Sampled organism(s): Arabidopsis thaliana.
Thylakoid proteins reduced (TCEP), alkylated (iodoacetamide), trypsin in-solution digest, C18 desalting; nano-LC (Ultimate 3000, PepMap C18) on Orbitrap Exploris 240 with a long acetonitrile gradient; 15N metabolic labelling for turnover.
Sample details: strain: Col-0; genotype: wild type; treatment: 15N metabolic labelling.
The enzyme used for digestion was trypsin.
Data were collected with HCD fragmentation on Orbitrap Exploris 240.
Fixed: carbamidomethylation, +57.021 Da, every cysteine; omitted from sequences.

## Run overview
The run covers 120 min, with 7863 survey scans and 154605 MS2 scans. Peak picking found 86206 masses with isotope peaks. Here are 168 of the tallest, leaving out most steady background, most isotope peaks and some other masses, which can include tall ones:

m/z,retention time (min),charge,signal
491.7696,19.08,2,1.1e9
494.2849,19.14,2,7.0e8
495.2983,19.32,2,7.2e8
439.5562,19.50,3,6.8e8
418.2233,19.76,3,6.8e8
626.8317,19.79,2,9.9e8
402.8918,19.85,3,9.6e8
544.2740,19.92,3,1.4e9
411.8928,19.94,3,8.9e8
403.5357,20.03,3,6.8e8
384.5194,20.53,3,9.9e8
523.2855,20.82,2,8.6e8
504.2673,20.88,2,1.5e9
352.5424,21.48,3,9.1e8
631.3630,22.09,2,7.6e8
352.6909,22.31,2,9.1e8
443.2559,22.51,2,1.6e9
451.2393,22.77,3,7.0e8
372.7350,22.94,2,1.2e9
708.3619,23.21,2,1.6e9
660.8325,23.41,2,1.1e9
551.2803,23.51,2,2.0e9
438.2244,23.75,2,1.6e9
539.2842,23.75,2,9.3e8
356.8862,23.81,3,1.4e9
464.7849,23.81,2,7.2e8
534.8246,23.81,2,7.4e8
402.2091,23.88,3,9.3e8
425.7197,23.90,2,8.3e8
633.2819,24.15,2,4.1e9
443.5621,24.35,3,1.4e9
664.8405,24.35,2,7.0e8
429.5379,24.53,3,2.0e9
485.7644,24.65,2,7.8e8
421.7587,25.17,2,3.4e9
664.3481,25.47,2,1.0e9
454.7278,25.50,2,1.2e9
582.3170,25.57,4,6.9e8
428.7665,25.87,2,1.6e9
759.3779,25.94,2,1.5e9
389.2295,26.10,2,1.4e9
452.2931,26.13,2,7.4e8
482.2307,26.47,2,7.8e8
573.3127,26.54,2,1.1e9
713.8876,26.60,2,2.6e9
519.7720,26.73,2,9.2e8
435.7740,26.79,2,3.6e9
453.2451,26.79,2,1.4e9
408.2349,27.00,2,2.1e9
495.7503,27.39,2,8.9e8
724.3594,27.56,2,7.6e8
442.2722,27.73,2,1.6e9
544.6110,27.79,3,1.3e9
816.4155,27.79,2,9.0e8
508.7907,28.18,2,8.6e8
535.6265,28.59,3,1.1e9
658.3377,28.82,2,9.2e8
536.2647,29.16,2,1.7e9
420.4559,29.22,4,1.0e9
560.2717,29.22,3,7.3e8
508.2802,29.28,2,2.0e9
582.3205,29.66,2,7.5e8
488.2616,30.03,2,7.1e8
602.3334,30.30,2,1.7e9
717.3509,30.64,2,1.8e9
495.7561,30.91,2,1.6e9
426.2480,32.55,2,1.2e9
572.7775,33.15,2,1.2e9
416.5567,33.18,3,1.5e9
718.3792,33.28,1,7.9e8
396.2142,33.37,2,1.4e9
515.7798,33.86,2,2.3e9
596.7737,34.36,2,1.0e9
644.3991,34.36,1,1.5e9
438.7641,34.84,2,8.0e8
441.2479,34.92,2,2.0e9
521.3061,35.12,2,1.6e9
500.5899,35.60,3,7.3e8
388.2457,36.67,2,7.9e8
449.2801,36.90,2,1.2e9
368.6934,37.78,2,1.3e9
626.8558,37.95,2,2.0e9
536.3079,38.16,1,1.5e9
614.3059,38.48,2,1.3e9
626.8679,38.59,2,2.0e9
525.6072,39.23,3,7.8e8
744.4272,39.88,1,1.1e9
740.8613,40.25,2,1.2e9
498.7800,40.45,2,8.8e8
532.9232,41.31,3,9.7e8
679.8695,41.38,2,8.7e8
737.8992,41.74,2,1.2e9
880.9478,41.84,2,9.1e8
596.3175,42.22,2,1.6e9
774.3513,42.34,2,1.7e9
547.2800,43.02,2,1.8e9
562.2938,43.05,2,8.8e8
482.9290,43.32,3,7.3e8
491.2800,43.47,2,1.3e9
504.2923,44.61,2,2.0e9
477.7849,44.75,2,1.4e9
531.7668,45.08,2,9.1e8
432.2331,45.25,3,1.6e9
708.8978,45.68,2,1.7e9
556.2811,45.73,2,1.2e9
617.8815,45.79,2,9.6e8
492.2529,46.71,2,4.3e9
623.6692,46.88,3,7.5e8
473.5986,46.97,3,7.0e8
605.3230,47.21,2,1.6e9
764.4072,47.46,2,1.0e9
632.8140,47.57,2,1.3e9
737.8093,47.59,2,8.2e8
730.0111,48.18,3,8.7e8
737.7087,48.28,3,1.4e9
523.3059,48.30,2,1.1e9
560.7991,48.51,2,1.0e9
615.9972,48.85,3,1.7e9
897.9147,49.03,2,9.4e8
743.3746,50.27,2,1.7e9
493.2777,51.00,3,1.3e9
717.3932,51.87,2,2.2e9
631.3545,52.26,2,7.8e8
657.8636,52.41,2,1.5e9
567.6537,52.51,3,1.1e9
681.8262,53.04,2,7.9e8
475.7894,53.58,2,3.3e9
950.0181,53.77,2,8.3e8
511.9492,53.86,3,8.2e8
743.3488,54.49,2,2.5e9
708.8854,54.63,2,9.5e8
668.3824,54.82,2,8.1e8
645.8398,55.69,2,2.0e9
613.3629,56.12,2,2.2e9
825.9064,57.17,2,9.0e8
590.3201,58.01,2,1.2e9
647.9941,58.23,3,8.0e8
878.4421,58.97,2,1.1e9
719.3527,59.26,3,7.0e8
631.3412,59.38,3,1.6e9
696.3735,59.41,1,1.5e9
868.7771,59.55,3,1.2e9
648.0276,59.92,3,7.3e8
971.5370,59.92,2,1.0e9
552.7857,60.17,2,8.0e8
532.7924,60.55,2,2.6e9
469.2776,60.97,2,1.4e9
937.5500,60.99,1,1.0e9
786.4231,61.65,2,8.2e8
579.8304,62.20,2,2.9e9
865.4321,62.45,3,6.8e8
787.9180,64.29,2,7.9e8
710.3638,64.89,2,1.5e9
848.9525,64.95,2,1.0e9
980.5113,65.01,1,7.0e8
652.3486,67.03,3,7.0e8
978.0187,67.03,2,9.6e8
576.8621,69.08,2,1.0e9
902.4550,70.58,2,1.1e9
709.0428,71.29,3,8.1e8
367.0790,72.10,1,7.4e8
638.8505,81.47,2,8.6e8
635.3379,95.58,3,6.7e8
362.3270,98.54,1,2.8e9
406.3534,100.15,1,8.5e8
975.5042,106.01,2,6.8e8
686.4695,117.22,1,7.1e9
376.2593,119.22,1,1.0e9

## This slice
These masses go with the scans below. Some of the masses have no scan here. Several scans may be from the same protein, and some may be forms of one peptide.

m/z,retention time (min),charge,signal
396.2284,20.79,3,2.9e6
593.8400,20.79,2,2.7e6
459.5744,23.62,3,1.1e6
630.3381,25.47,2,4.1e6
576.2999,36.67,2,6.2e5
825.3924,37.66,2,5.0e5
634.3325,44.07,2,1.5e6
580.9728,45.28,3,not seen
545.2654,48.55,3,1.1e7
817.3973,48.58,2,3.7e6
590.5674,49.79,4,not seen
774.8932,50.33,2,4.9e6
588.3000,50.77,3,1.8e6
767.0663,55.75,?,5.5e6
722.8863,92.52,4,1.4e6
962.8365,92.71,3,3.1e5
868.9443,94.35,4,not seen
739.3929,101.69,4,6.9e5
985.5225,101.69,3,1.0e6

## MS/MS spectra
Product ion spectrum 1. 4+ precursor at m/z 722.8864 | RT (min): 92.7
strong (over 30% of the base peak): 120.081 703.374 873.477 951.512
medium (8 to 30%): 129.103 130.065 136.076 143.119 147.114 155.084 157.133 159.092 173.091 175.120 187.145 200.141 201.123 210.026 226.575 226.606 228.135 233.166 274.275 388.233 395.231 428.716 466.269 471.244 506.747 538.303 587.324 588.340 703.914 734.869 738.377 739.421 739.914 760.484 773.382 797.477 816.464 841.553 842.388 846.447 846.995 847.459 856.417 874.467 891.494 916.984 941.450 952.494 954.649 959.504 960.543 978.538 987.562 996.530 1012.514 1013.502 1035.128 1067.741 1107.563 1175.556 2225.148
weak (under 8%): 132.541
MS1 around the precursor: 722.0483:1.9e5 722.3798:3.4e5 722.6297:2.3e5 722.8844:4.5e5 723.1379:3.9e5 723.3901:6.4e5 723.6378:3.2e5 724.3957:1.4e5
Fragment ions:
- 175.120: y1 +R
- 388.233: y4 +GGV
- 588.340: y6 +TV
- 703.374: y7 +D
- 816.464: y8 +I
- 873.477: y9 +G
- 842.388: b10
- 941.450: b11 +V
- 120.081: immonium F
Proposed sequence: IPGGACSGAAVAVATNAVDFALGIDTVGGVR via the M+2 peak
Estimated confidence: strong
Protein: Outer envelope protein 64, chloroplastic (OEP64, Q9LVH5)

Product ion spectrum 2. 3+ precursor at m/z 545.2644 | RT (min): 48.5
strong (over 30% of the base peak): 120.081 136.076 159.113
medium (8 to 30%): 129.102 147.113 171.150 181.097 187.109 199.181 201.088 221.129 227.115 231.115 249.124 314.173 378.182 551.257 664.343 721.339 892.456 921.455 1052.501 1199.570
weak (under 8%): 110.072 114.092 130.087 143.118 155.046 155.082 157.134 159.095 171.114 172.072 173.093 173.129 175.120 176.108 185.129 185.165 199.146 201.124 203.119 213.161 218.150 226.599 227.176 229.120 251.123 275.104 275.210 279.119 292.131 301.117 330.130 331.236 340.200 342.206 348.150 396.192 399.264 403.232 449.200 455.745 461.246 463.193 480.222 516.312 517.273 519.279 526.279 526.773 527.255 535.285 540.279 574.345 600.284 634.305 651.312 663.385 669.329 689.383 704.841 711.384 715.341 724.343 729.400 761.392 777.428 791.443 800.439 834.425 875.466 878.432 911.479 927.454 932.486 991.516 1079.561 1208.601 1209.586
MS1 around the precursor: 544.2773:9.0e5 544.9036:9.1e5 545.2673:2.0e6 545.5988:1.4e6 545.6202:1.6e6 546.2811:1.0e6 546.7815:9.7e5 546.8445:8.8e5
Fragment ions:
- 147.113: y1 +K
- 275.210: y2 +K
- 519.279: y4 +DE
- 634.305: y5 +D
- 721.339: y6 +S
- 834.425: y7 +L
- 921.455: y8 +S
- 1052.501: y9 +M
- 1199.570: y10 +F
- 600.284: y10++
- 724.343: y12++ +FT
- 187.109: b2 +SV
- 129.102: y1-H2O
- 130.087: y1-NH3
- 715.341: y12-H2O++
- 159.113: a2
- 378.182: int. FTF-H2O
- 396.192: int. FTF
- 120.081: immonium F
Proposed sequence: SVFTFMSLSDDEKK
Estimated confidence: very strong
Protein: Uncharacterized protein F13K9.23 (F13K9.23, Q9C7E0)
Likely interfering peptide: ILAEEFGWDKDLAK (3+, m/z 545.62): y2 218.150, b2 227.176, y3 331.236, y6 689.383, y7 875.466, y8 932.486, y9 1079.561, y10 1208.601

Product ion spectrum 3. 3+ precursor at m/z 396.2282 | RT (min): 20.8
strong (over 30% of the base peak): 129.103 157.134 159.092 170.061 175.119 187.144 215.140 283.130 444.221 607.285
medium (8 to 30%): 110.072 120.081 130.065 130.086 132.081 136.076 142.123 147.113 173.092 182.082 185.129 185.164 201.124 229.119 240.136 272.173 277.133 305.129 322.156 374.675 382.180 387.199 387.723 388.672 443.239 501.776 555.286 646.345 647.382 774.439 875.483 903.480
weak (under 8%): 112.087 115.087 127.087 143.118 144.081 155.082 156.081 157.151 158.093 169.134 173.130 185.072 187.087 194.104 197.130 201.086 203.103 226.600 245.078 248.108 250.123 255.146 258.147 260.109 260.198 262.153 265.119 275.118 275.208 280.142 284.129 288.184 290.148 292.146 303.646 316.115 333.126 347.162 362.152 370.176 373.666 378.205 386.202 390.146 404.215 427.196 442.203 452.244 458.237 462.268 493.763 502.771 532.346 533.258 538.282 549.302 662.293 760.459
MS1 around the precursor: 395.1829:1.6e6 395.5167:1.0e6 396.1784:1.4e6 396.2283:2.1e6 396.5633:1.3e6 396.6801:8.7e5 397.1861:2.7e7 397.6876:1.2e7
Fragment ions:
- 147.113: y1 +K
- 404.215: y3 +QE
- 533.258: y4 +E
- 646.345: y5 +L
- 774.439: y6 +K
- 387.723: y6++
- 903.480: y7 +E
- 452.244: y7++
- 501.776: y8++ +V
- 185.129: b2 +AI
- 129.103: y1-H2O
- 130.086: y1-NH3
- 258.147: y2-H2O
- 386.202: y3-H2O
- 443.239: y7-H2O++
- 157.134: a2
Proposed sequence: AIVEKLEQEK
Estimated confidence: very strong
Protein: Uncharacterized protein F13K9.23 (F13K9.23, Q9C7E0)

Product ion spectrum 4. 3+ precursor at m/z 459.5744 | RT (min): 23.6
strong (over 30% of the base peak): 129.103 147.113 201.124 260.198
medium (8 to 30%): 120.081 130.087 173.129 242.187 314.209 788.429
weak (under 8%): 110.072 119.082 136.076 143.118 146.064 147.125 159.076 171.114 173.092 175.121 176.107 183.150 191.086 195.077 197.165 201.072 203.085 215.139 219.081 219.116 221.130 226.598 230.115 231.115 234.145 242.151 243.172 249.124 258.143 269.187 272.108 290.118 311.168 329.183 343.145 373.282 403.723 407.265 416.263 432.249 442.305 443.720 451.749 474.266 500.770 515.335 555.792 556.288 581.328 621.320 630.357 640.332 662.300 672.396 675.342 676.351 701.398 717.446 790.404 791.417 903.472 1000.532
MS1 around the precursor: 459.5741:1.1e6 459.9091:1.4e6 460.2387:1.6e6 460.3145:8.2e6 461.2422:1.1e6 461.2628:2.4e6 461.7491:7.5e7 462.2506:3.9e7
Fragment ions:
- 147.113: y1 +K
- 432.249: y4 +IGD
- 662.300: y6 +DD
- 903.472: y8 +IK
- 1000.532: y9 +P
- 500.770: y9++
- 249.124: b2 +FT
- 129.103: y1-H2O
- 130.087: y1-NH3
- 555.792: y10-H2O++
- 556.288: y10-NH3++
- 231.115: b2-H2O
- 221.130: a2
- 120.081: immonium F
Proposed sequence: FTQPIKDDIGDK
Estimated confidence: very strong
Protein: Uncharacterized protein F13K9.23 (F13K9.23, Q9C7E0)

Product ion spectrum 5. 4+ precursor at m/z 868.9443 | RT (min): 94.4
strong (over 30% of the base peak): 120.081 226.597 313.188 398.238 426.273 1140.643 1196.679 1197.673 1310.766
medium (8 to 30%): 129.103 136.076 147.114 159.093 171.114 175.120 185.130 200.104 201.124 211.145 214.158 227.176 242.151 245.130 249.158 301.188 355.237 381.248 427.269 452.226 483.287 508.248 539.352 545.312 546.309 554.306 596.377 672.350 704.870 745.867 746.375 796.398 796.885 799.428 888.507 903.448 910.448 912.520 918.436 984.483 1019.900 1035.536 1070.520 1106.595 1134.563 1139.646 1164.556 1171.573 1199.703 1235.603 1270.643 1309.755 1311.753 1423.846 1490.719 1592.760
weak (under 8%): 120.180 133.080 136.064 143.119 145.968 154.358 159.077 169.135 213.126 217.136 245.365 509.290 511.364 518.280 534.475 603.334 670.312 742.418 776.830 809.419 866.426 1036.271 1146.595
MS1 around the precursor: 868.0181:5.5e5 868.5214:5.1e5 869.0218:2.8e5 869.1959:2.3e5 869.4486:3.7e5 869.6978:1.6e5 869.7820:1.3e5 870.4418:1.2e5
Fragment ions:
- 175.120: y1 +R
- 672.350: y5
- 809.419: y6 +H
- 866.426: y7 +G
- 1070.520: y9 +GF
- 1171.573: y10 +T
- 1270.643: y11 +V
- 1490.719: y13 +GY
- 745.867: y13++
- 796.398: y14++ +T
- 910.448: y16++ +DI
- 1134.563: y31+++
- 888.507: b9
- 518.280: b10++ +F
- 1106.595: b11 +A
- 603.334: b12++ +V
- 546.309: int. PHPLT
- 120.081: immonium F
- 136.076: immonium Y
- 159.093: immonium W
- 746.375: y13++ 13C
Proposed sequence: APHPLTGLTFAVSDVFDITGYVTGFGHPDWVR
Estimated confidence: strong
Protein: Outer envelope protein 64, chloroplastic (OEP64, Q9LVH5)
Likely interfering peptide: IAQIIGPVLDVAFPPGK (2+, m/z 868.02): y1 147.114, b2 185.130, y3 301.188, b3 313.188, b4 426.273, y5 545.312, b6 596.377, y11 1139.646, y12 1196.679, y13 1309.755

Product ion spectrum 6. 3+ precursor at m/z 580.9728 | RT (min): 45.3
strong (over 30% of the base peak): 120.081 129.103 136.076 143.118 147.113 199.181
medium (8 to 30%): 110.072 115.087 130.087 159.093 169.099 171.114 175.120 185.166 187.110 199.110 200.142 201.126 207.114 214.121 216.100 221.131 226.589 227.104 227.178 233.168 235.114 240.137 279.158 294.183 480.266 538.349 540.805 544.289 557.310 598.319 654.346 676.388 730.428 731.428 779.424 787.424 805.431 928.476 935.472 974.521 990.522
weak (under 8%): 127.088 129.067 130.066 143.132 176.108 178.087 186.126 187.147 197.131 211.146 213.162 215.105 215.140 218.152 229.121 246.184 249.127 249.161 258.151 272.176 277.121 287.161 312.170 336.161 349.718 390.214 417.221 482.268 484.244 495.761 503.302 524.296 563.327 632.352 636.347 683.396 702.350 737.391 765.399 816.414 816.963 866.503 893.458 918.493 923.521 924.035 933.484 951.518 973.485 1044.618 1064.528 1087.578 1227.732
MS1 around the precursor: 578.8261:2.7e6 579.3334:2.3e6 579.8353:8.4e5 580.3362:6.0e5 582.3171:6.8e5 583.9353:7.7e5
Fragment ions:
- 147.113: y1 +K
- 390.214: y3 +GW
- 503.302: y4 +I
- 632.352: y5 +E
- 779.424: y6 +F
- 893.458: y7 +N
- 990.522: y8 +P
- 495.761: y8++
- 1087.578: y9 +P
- 544.289: y9++
- 171.114: b2 +GI
- 654.346: b6
- 129.103: y1-H2O
- 130.087: y1-NH3
- 973.485: y8-NH3
- 636.347: b6-H2O
- 143.118: a2
- 484.244: int. EKPE
- 120.081: immonium F
- 159.093: immonium W
Proposed sequence: GIEKPEPPNFEIGWK
Estimated confidence: very strong
Protein: Protein CHLORORESPIRATORY REDUCTION 41, chloroplastic (CRR41, Q9C685)

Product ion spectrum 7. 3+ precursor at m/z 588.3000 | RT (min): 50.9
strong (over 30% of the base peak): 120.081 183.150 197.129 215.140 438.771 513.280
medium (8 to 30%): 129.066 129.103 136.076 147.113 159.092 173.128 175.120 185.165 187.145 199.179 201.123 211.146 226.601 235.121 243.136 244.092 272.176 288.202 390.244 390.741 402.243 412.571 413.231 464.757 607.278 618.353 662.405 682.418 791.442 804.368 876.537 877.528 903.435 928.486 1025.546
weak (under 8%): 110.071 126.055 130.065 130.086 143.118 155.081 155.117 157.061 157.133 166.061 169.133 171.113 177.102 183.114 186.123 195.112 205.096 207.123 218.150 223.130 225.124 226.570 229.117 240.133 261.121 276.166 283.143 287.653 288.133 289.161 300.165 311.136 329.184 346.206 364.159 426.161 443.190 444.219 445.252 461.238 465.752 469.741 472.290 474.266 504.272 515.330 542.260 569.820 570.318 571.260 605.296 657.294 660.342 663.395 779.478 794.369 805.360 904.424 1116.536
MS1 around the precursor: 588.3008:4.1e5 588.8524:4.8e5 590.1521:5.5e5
Fragment ions:
- 175.120: y1 +R
- 276.166: y2 +T
- 413.231: y3 +H
- 542.260: y4 +E
- 657.294: y5 +D
- 804.368: y6 +F
- 903.435: y7 +V
- 1116.536: y9 +NV
- 205.096: b2 +FG
- 288.133: b3-H2O
- 177.102: a2
- 110.071: immonium H
- 120.081: immonium F
Proposed sequence: FGTVLENVVFDEHTR
Estimated confidence: strong
Protein: Phosphoenolpyruvate carboxykinase (ATP) 1 (PCK1, Q9T074) (or a close relative)

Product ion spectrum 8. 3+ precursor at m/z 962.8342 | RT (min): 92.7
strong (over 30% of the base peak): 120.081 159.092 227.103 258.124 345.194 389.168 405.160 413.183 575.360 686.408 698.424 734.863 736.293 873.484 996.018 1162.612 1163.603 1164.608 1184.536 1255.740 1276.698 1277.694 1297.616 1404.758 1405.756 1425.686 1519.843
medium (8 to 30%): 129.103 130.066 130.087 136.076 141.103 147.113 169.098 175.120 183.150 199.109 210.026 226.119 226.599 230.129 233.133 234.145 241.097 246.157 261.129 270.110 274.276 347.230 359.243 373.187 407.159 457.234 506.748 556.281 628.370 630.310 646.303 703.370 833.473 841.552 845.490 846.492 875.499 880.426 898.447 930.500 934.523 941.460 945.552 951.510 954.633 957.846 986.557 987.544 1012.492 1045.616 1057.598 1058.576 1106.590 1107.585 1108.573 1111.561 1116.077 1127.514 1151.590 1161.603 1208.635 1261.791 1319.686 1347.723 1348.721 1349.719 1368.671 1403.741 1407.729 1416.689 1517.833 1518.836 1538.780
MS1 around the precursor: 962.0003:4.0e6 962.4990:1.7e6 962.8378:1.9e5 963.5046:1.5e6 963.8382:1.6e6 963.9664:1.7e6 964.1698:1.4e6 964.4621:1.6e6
Fragment ions:
- 175.120: y1 +R
- 703.370: y7
- 873.484: y9 +GI
- 986.557: y10 +L
- 1057.598: y11 +A
- 1319.686: y13 +DF
- 1058.576: y22++
- 941.460: b11
- 1012.492: b12 +A
- 1111.561: b13 +V
- 183.150: a2
- 120.081: immonium F
Proposed sequence: IPGGACSGAAVAVATNAVDFALGIDTVGGVR
Estimated confidence: strong
Protein: Outer envelope protein 64, chloroplastic (OEP64, Q9LVH5)

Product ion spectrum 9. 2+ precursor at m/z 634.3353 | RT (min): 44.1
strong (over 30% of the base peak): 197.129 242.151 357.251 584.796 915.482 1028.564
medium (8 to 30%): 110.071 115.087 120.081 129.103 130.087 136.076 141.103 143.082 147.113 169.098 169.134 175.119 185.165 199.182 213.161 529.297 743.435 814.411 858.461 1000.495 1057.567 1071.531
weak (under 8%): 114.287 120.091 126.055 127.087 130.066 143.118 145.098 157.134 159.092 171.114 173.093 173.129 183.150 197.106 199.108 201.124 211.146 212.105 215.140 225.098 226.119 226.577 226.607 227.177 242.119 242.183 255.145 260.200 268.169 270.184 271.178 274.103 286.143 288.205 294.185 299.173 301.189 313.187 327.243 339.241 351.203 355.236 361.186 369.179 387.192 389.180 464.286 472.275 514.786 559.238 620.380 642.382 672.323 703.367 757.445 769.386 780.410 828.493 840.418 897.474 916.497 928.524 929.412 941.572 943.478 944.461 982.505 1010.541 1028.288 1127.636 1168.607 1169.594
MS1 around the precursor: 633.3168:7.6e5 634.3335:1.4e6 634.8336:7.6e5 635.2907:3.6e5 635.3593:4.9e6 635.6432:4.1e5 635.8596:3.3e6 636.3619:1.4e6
Fragment ions:
- 147.113: y1 +K
- 294.185: y2 +F
- 351.203: y3 +G
- 464.286: y4 +L
- 620.380: y6 +GV
- 780.410: y7 +C
- 943.478: y8 +Y
- 1000.495: y9 +G
- 1071.531: y10 +A
- 584.796: y11++ +P
- 197.129: b2 +VP
- 268.169: b3 +A
- 129.103: y1-H2O
- 130.087: y1-NH3
- 169.134: a2
- 226.119: int. PAG
- 270.184: int. GVL
- 389.180: int. PAGY
- 120.081: immonium F
- 136.076: immonium Y
Proposed sequence: VPAGYCGVLGFK
Estimated confidence: very strong
Protein: Outer envelope protein 64, chloroplastic (OEP64, Q9LVH5)

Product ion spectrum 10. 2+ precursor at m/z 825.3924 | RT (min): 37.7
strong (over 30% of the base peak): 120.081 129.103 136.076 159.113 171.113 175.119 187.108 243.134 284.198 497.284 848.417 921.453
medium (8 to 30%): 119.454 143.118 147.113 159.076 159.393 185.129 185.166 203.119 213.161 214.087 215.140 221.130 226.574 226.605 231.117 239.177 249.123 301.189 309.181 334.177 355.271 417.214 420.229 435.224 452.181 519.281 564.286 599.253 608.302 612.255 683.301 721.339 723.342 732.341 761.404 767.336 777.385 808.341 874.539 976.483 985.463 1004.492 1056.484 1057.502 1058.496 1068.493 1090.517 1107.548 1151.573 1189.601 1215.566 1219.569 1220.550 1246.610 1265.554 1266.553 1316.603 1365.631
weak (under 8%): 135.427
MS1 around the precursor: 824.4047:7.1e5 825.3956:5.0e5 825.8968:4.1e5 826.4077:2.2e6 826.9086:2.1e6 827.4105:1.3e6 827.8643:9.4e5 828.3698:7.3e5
Compared with scan 2, the neutral mass is about 16.00 Da heavier. Shared peaks include scan 2's b2, y1, y4, y6 and y8. Moved by the same mass, divided by the ion's charge: that scan's y9 to 1068.493, y10 to 1215.566, y12++ to 732.341.
Fragment ions:
- 147.113: y1 +K
- 519.281: y4 +DEK
- 721.339: y6 +SD
- 921.453: y8 +SL
- 1068.493: y9 +M[Oxidation]
- 1215.566: y10 +F
- 1316.603: y11 +T
- 732.341: y12++ +F
- 187.108: b2 +SV
- 334.177: b3 +F
- 435.224: b4 +T
- 129.103: y1-H2O
- 1004.492: y9-CH4SO
- 723.342: y12-H2O++
- 417.214: b4-H2O
- 564.286: b5-H2O
- 159.113: a2
- 120.081: immonium F
Proposed sequence: SVFTFM[Oxidation]SLSDDEKK
Estimated confidence: very strong
Protein: Uncharacterized protein F13K9.23 (F13K9.23, Q9C7E0)

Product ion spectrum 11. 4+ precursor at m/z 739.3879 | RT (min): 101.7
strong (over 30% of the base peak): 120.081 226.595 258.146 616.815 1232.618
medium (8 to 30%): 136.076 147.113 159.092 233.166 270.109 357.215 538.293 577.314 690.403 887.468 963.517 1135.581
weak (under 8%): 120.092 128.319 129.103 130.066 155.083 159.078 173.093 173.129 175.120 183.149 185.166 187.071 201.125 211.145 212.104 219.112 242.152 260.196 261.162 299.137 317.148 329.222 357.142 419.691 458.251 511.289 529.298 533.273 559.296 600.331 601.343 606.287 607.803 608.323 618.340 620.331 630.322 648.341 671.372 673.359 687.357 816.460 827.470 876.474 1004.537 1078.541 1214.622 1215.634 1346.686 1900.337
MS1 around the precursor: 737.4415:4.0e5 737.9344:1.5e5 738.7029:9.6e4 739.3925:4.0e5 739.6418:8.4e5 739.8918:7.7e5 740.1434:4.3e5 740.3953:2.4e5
Fragment ions:
- 147.113: y1 +K
- 260.196: y2 +I
- 577.314: y5 +SET
- 690.403: y6 +L
- 876.474: y7 +W
- 963.517: y8 +S
- 1078.541: y9 +D
- 1135.581: y10 +G
- 1232.618: y11 +P
- 616.815: y11++
- 673.359: y12++ +L
- 258.146: b3 +SGL
- 357.215: b4 +V
- 529.298: b6 +TA
- 600.331: b7 +A
- 671.372: b8 +A
- 1004.537: b11 +SFV
- 129.103: y1-H2O
- 1214.622: y11-H2O
- 607.803: y11-H2O++
- 511.289: b6-H2O
- 887.468: b10-H2O
- 1215.634: b14-H2O
- 155.083: int. PG
- 159.078: int. AS
- 173.093: int. TA
- 173.129: int. VT-CO
- 183.149: int. LP-CO
- 201.125: int. VT
- 211.145: int. LP
- 219.112: int. AF
- 233.166: int. FL-CO
- 242.152: int. VAA
- 261.162: int. FL
- 270.109: int. PGD
- 317.148: int. AASS
- 357.142: int. PGDS
- 120.081: immonium F
- 159.092: immonium W
Proposed sequence: SGLVTAAASFVAASSAAFLPGDSWLSETIK
Estimated confidence: very strong
Protein: Uncharacterized protein F13K9.23 (F13K9.23, Q9C7E0)

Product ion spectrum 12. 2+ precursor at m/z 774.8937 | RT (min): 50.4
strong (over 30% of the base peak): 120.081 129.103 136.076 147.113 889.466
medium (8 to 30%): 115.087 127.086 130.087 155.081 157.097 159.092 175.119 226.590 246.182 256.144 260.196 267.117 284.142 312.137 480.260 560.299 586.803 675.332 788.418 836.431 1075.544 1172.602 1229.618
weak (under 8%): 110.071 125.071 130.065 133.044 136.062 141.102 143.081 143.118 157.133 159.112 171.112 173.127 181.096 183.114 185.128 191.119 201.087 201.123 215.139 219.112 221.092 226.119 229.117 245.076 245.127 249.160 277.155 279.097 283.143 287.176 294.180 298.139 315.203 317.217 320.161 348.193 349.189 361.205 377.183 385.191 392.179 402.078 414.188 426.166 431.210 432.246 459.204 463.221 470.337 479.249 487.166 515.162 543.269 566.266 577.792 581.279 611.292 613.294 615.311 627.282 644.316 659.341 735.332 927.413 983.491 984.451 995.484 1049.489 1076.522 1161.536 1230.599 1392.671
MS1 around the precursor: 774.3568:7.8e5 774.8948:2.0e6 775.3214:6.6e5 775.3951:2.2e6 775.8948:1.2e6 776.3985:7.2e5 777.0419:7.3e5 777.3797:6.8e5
Fragment ions:
- 147.113: y1 +K
- 246.182: y2 +V
- 361.205: y3 +D
- 432.246: y4 +A
- 675.332: y6 +DQ
- 788.418: y7 +I
- 889.466: y8 +T
- 1075.544: y9 +W
- 1172.602: y10 +P
- 586.803: y10++
- 1229.618: y11 +G
- 615.311: y11++
- 1392.671: y12 +Y
- 157.097: b2 +GV
- 320.161: b3 +Y
- 377.183: b4 +G
- 130.087: y1-NH3
- 577.792: y10-H2O++
- 129.103: a2
- 349.189: a4
- 127.086: int. GP-CO
- 155.081: int. GP
- 201.123: int. ID-CO
- 215.139: int. TI
- 221.092: int. YG
- 229.117: int. ID
- 256.144: int. PW-CO
- 284.142: int. PW
- 385.191: int. PWT
- 136.076: immonium Y
- 159.092: immonium W
Proposed sequence: GVYGPWTIDQADVK
Estimated confidence: very strong
Protein: Uncharacterized protein F13K9.23 (F13K9.23, Q9C7E0)

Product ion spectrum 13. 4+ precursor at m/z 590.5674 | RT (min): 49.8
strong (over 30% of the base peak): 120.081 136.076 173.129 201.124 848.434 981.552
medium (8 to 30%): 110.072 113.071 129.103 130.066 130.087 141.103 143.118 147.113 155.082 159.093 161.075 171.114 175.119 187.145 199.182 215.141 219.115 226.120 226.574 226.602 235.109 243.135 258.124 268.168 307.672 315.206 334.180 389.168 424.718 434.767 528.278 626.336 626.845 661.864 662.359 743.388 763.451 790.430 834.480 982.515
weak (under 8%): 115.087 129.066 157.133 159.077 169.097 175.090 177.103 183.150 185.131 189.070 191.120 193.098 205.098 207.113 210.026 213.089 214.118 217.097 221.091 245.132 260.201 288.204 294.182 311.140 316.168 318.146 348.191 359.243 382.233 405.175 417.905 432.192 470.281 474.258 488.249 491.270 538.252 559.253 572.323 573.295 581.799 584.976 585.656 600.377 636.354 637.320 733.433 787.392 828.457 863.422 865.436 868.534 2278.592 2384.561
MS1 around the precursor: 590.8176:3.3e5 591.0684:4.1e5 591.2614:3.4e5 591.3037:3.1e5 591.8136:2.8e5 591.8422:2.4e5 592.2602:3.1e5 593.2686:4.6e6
Fragment ions:
- 175.119: y1 +R
- 359.243: y3 +IA
- 790.430: y6 +HFF
- 528.278: y8++ +HQ
- 626.336: y10++ +PV
- 417.905: y10+++
- 661.864: y11++ +A
- 743.388: y12++ +Y
- 828.457: y14++ +GL
- 584.976: y15+++ +P
- 221.091: b2 +YG
- 636.354: y5-NH3
- 405.175: b4-H2O
- 193.098: a2
- 348.191: int. LYA
- 110.072: immonium H
- 120.081: immonium F
- 136.076: immonium Y
Proposed sequence: YGTTIAPGLYAPVHQHFFIAR
Estimated confidence: very strong
Protein: Amine oxidase [copper-containing] zeta, peroxisomal (CuAOzeta, Q8L866)

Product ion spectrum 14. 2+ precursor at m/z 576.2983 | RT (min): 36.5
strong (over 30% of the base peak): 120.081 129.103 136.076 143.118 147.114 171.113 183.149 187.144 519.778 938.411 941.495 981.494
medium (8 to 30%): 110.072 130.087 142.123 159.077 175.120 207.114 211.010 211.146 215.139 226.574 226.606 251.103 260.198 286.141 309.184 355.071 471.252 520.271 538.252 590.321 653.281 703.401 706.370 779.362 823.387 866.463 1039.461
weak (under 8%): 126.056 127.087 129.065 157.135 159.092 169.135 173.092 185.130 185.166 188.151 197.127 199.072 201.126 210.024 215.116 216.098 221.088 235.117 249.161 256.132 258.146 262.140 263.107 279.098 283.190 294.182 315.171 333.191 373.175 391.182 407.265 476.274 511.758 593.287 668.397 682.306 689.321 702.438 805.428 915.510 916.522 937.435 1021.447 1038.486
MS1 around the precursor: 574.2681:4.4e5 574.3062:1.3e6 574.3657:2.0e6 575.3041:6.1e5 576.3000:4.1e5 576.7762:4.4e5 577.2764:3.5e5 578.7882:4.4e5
Fragment ions:
- 147.114: y1 +K
- 476.274: y4 +SLE
- 590.321: y5 +N
- 703.401: y6 +L
- 866.463: y7 +Y
- 981.494: y8 +D
- 171.113: b2 +AV
- 286.141: b3 +D
- 129.103: y1-H2O
- 130.087: y1-NH3
- 143.118: a2
- 258.146: a3
- 136.076: immonium Y
Proposed sequence: AVDYLNSLEK
Estimated confidence: strong
Protein: Phosphoenolpyruvate carboxykinase (ATP) 1 (PCK1, Q9T074)

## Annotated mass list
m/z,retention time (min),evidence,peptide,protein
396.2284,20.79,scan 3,AIVEKLEQEK,F13K9.23
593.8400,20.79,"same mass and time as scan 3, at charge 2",AIVEKLEQEK,F13K9.23
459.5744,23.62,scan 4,FTQPIKDDIGDK,F13K9.23
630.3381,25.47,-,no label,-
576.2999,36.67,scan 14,AVDYLNSLEK,PCK1
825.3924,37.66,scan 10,SVFTFM[Oxidation]SLSDDEKK,F13K9.23
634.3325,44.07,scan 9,VPAGYCGVLGFK,OEP64
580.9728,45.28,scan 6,GIEKPEPPNFEIGWK,CRR41
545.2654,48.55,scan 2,SVFTFMSLSDDEKK,F13K9.23
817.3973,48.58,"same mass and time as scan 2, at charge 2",SVFTFMSLSDDEKK,F13K9.23
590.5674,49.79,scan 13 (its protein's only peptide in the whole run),YGTTIAPGLYAPVHQHFFIAR,CuAOzeta (rests on one peptide)
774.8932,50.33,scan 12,GVYGPWTIDQADVK,F13K9.23
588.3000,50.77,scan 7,FGTVLENVVFDEHTR,PCK1 (or a close relative)
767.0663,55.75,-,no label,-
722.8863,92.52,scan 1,IPGGACSGAAVAVATNAVDFALGIDTVGGVR via the M+2 peak,OEP64
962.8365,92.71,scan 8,IPGGACSGAAVAVATNAVDFALGIDTVGGVR,OEP64
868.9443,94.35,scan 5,APHPLTGLTFAVSDVFDITGYVTGFGHPDWVR,OEP64
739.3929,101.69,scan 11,SGLVTAAASFVAASSAAFLPGDSWLSETIK,F13K9.23
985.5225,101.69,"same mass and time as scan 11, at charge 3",SGLVTAAASFVAASSAAFLPGDSWLSETIK,F13K9.23

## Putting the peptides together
- Scans 1, 5, 8 and 9: 3 peptides of Outer envelope protein 64, chloroplastic (OEP64, Q9LVH5). These scans cover residues 54-85 and 139-181 of its 589 residues.
- Scans 2, 3, 4, 10, 11 and 12: 5 peptides of Uncharacterized protein F13K9.23 (F13K9.23, Q9C7E0). These scans cover residues 56-69, 76-105 and 243-278 of its 295 residues.
- Scans 7 and 14: 2 peptides of Phosphoenolpyruvate carboxykinase (ATP) 1 (PCK1, Q9T074). These scans cover residues 229-238 and 427-441 of its 671 residues. 1 of the peptides could also come from a close relative.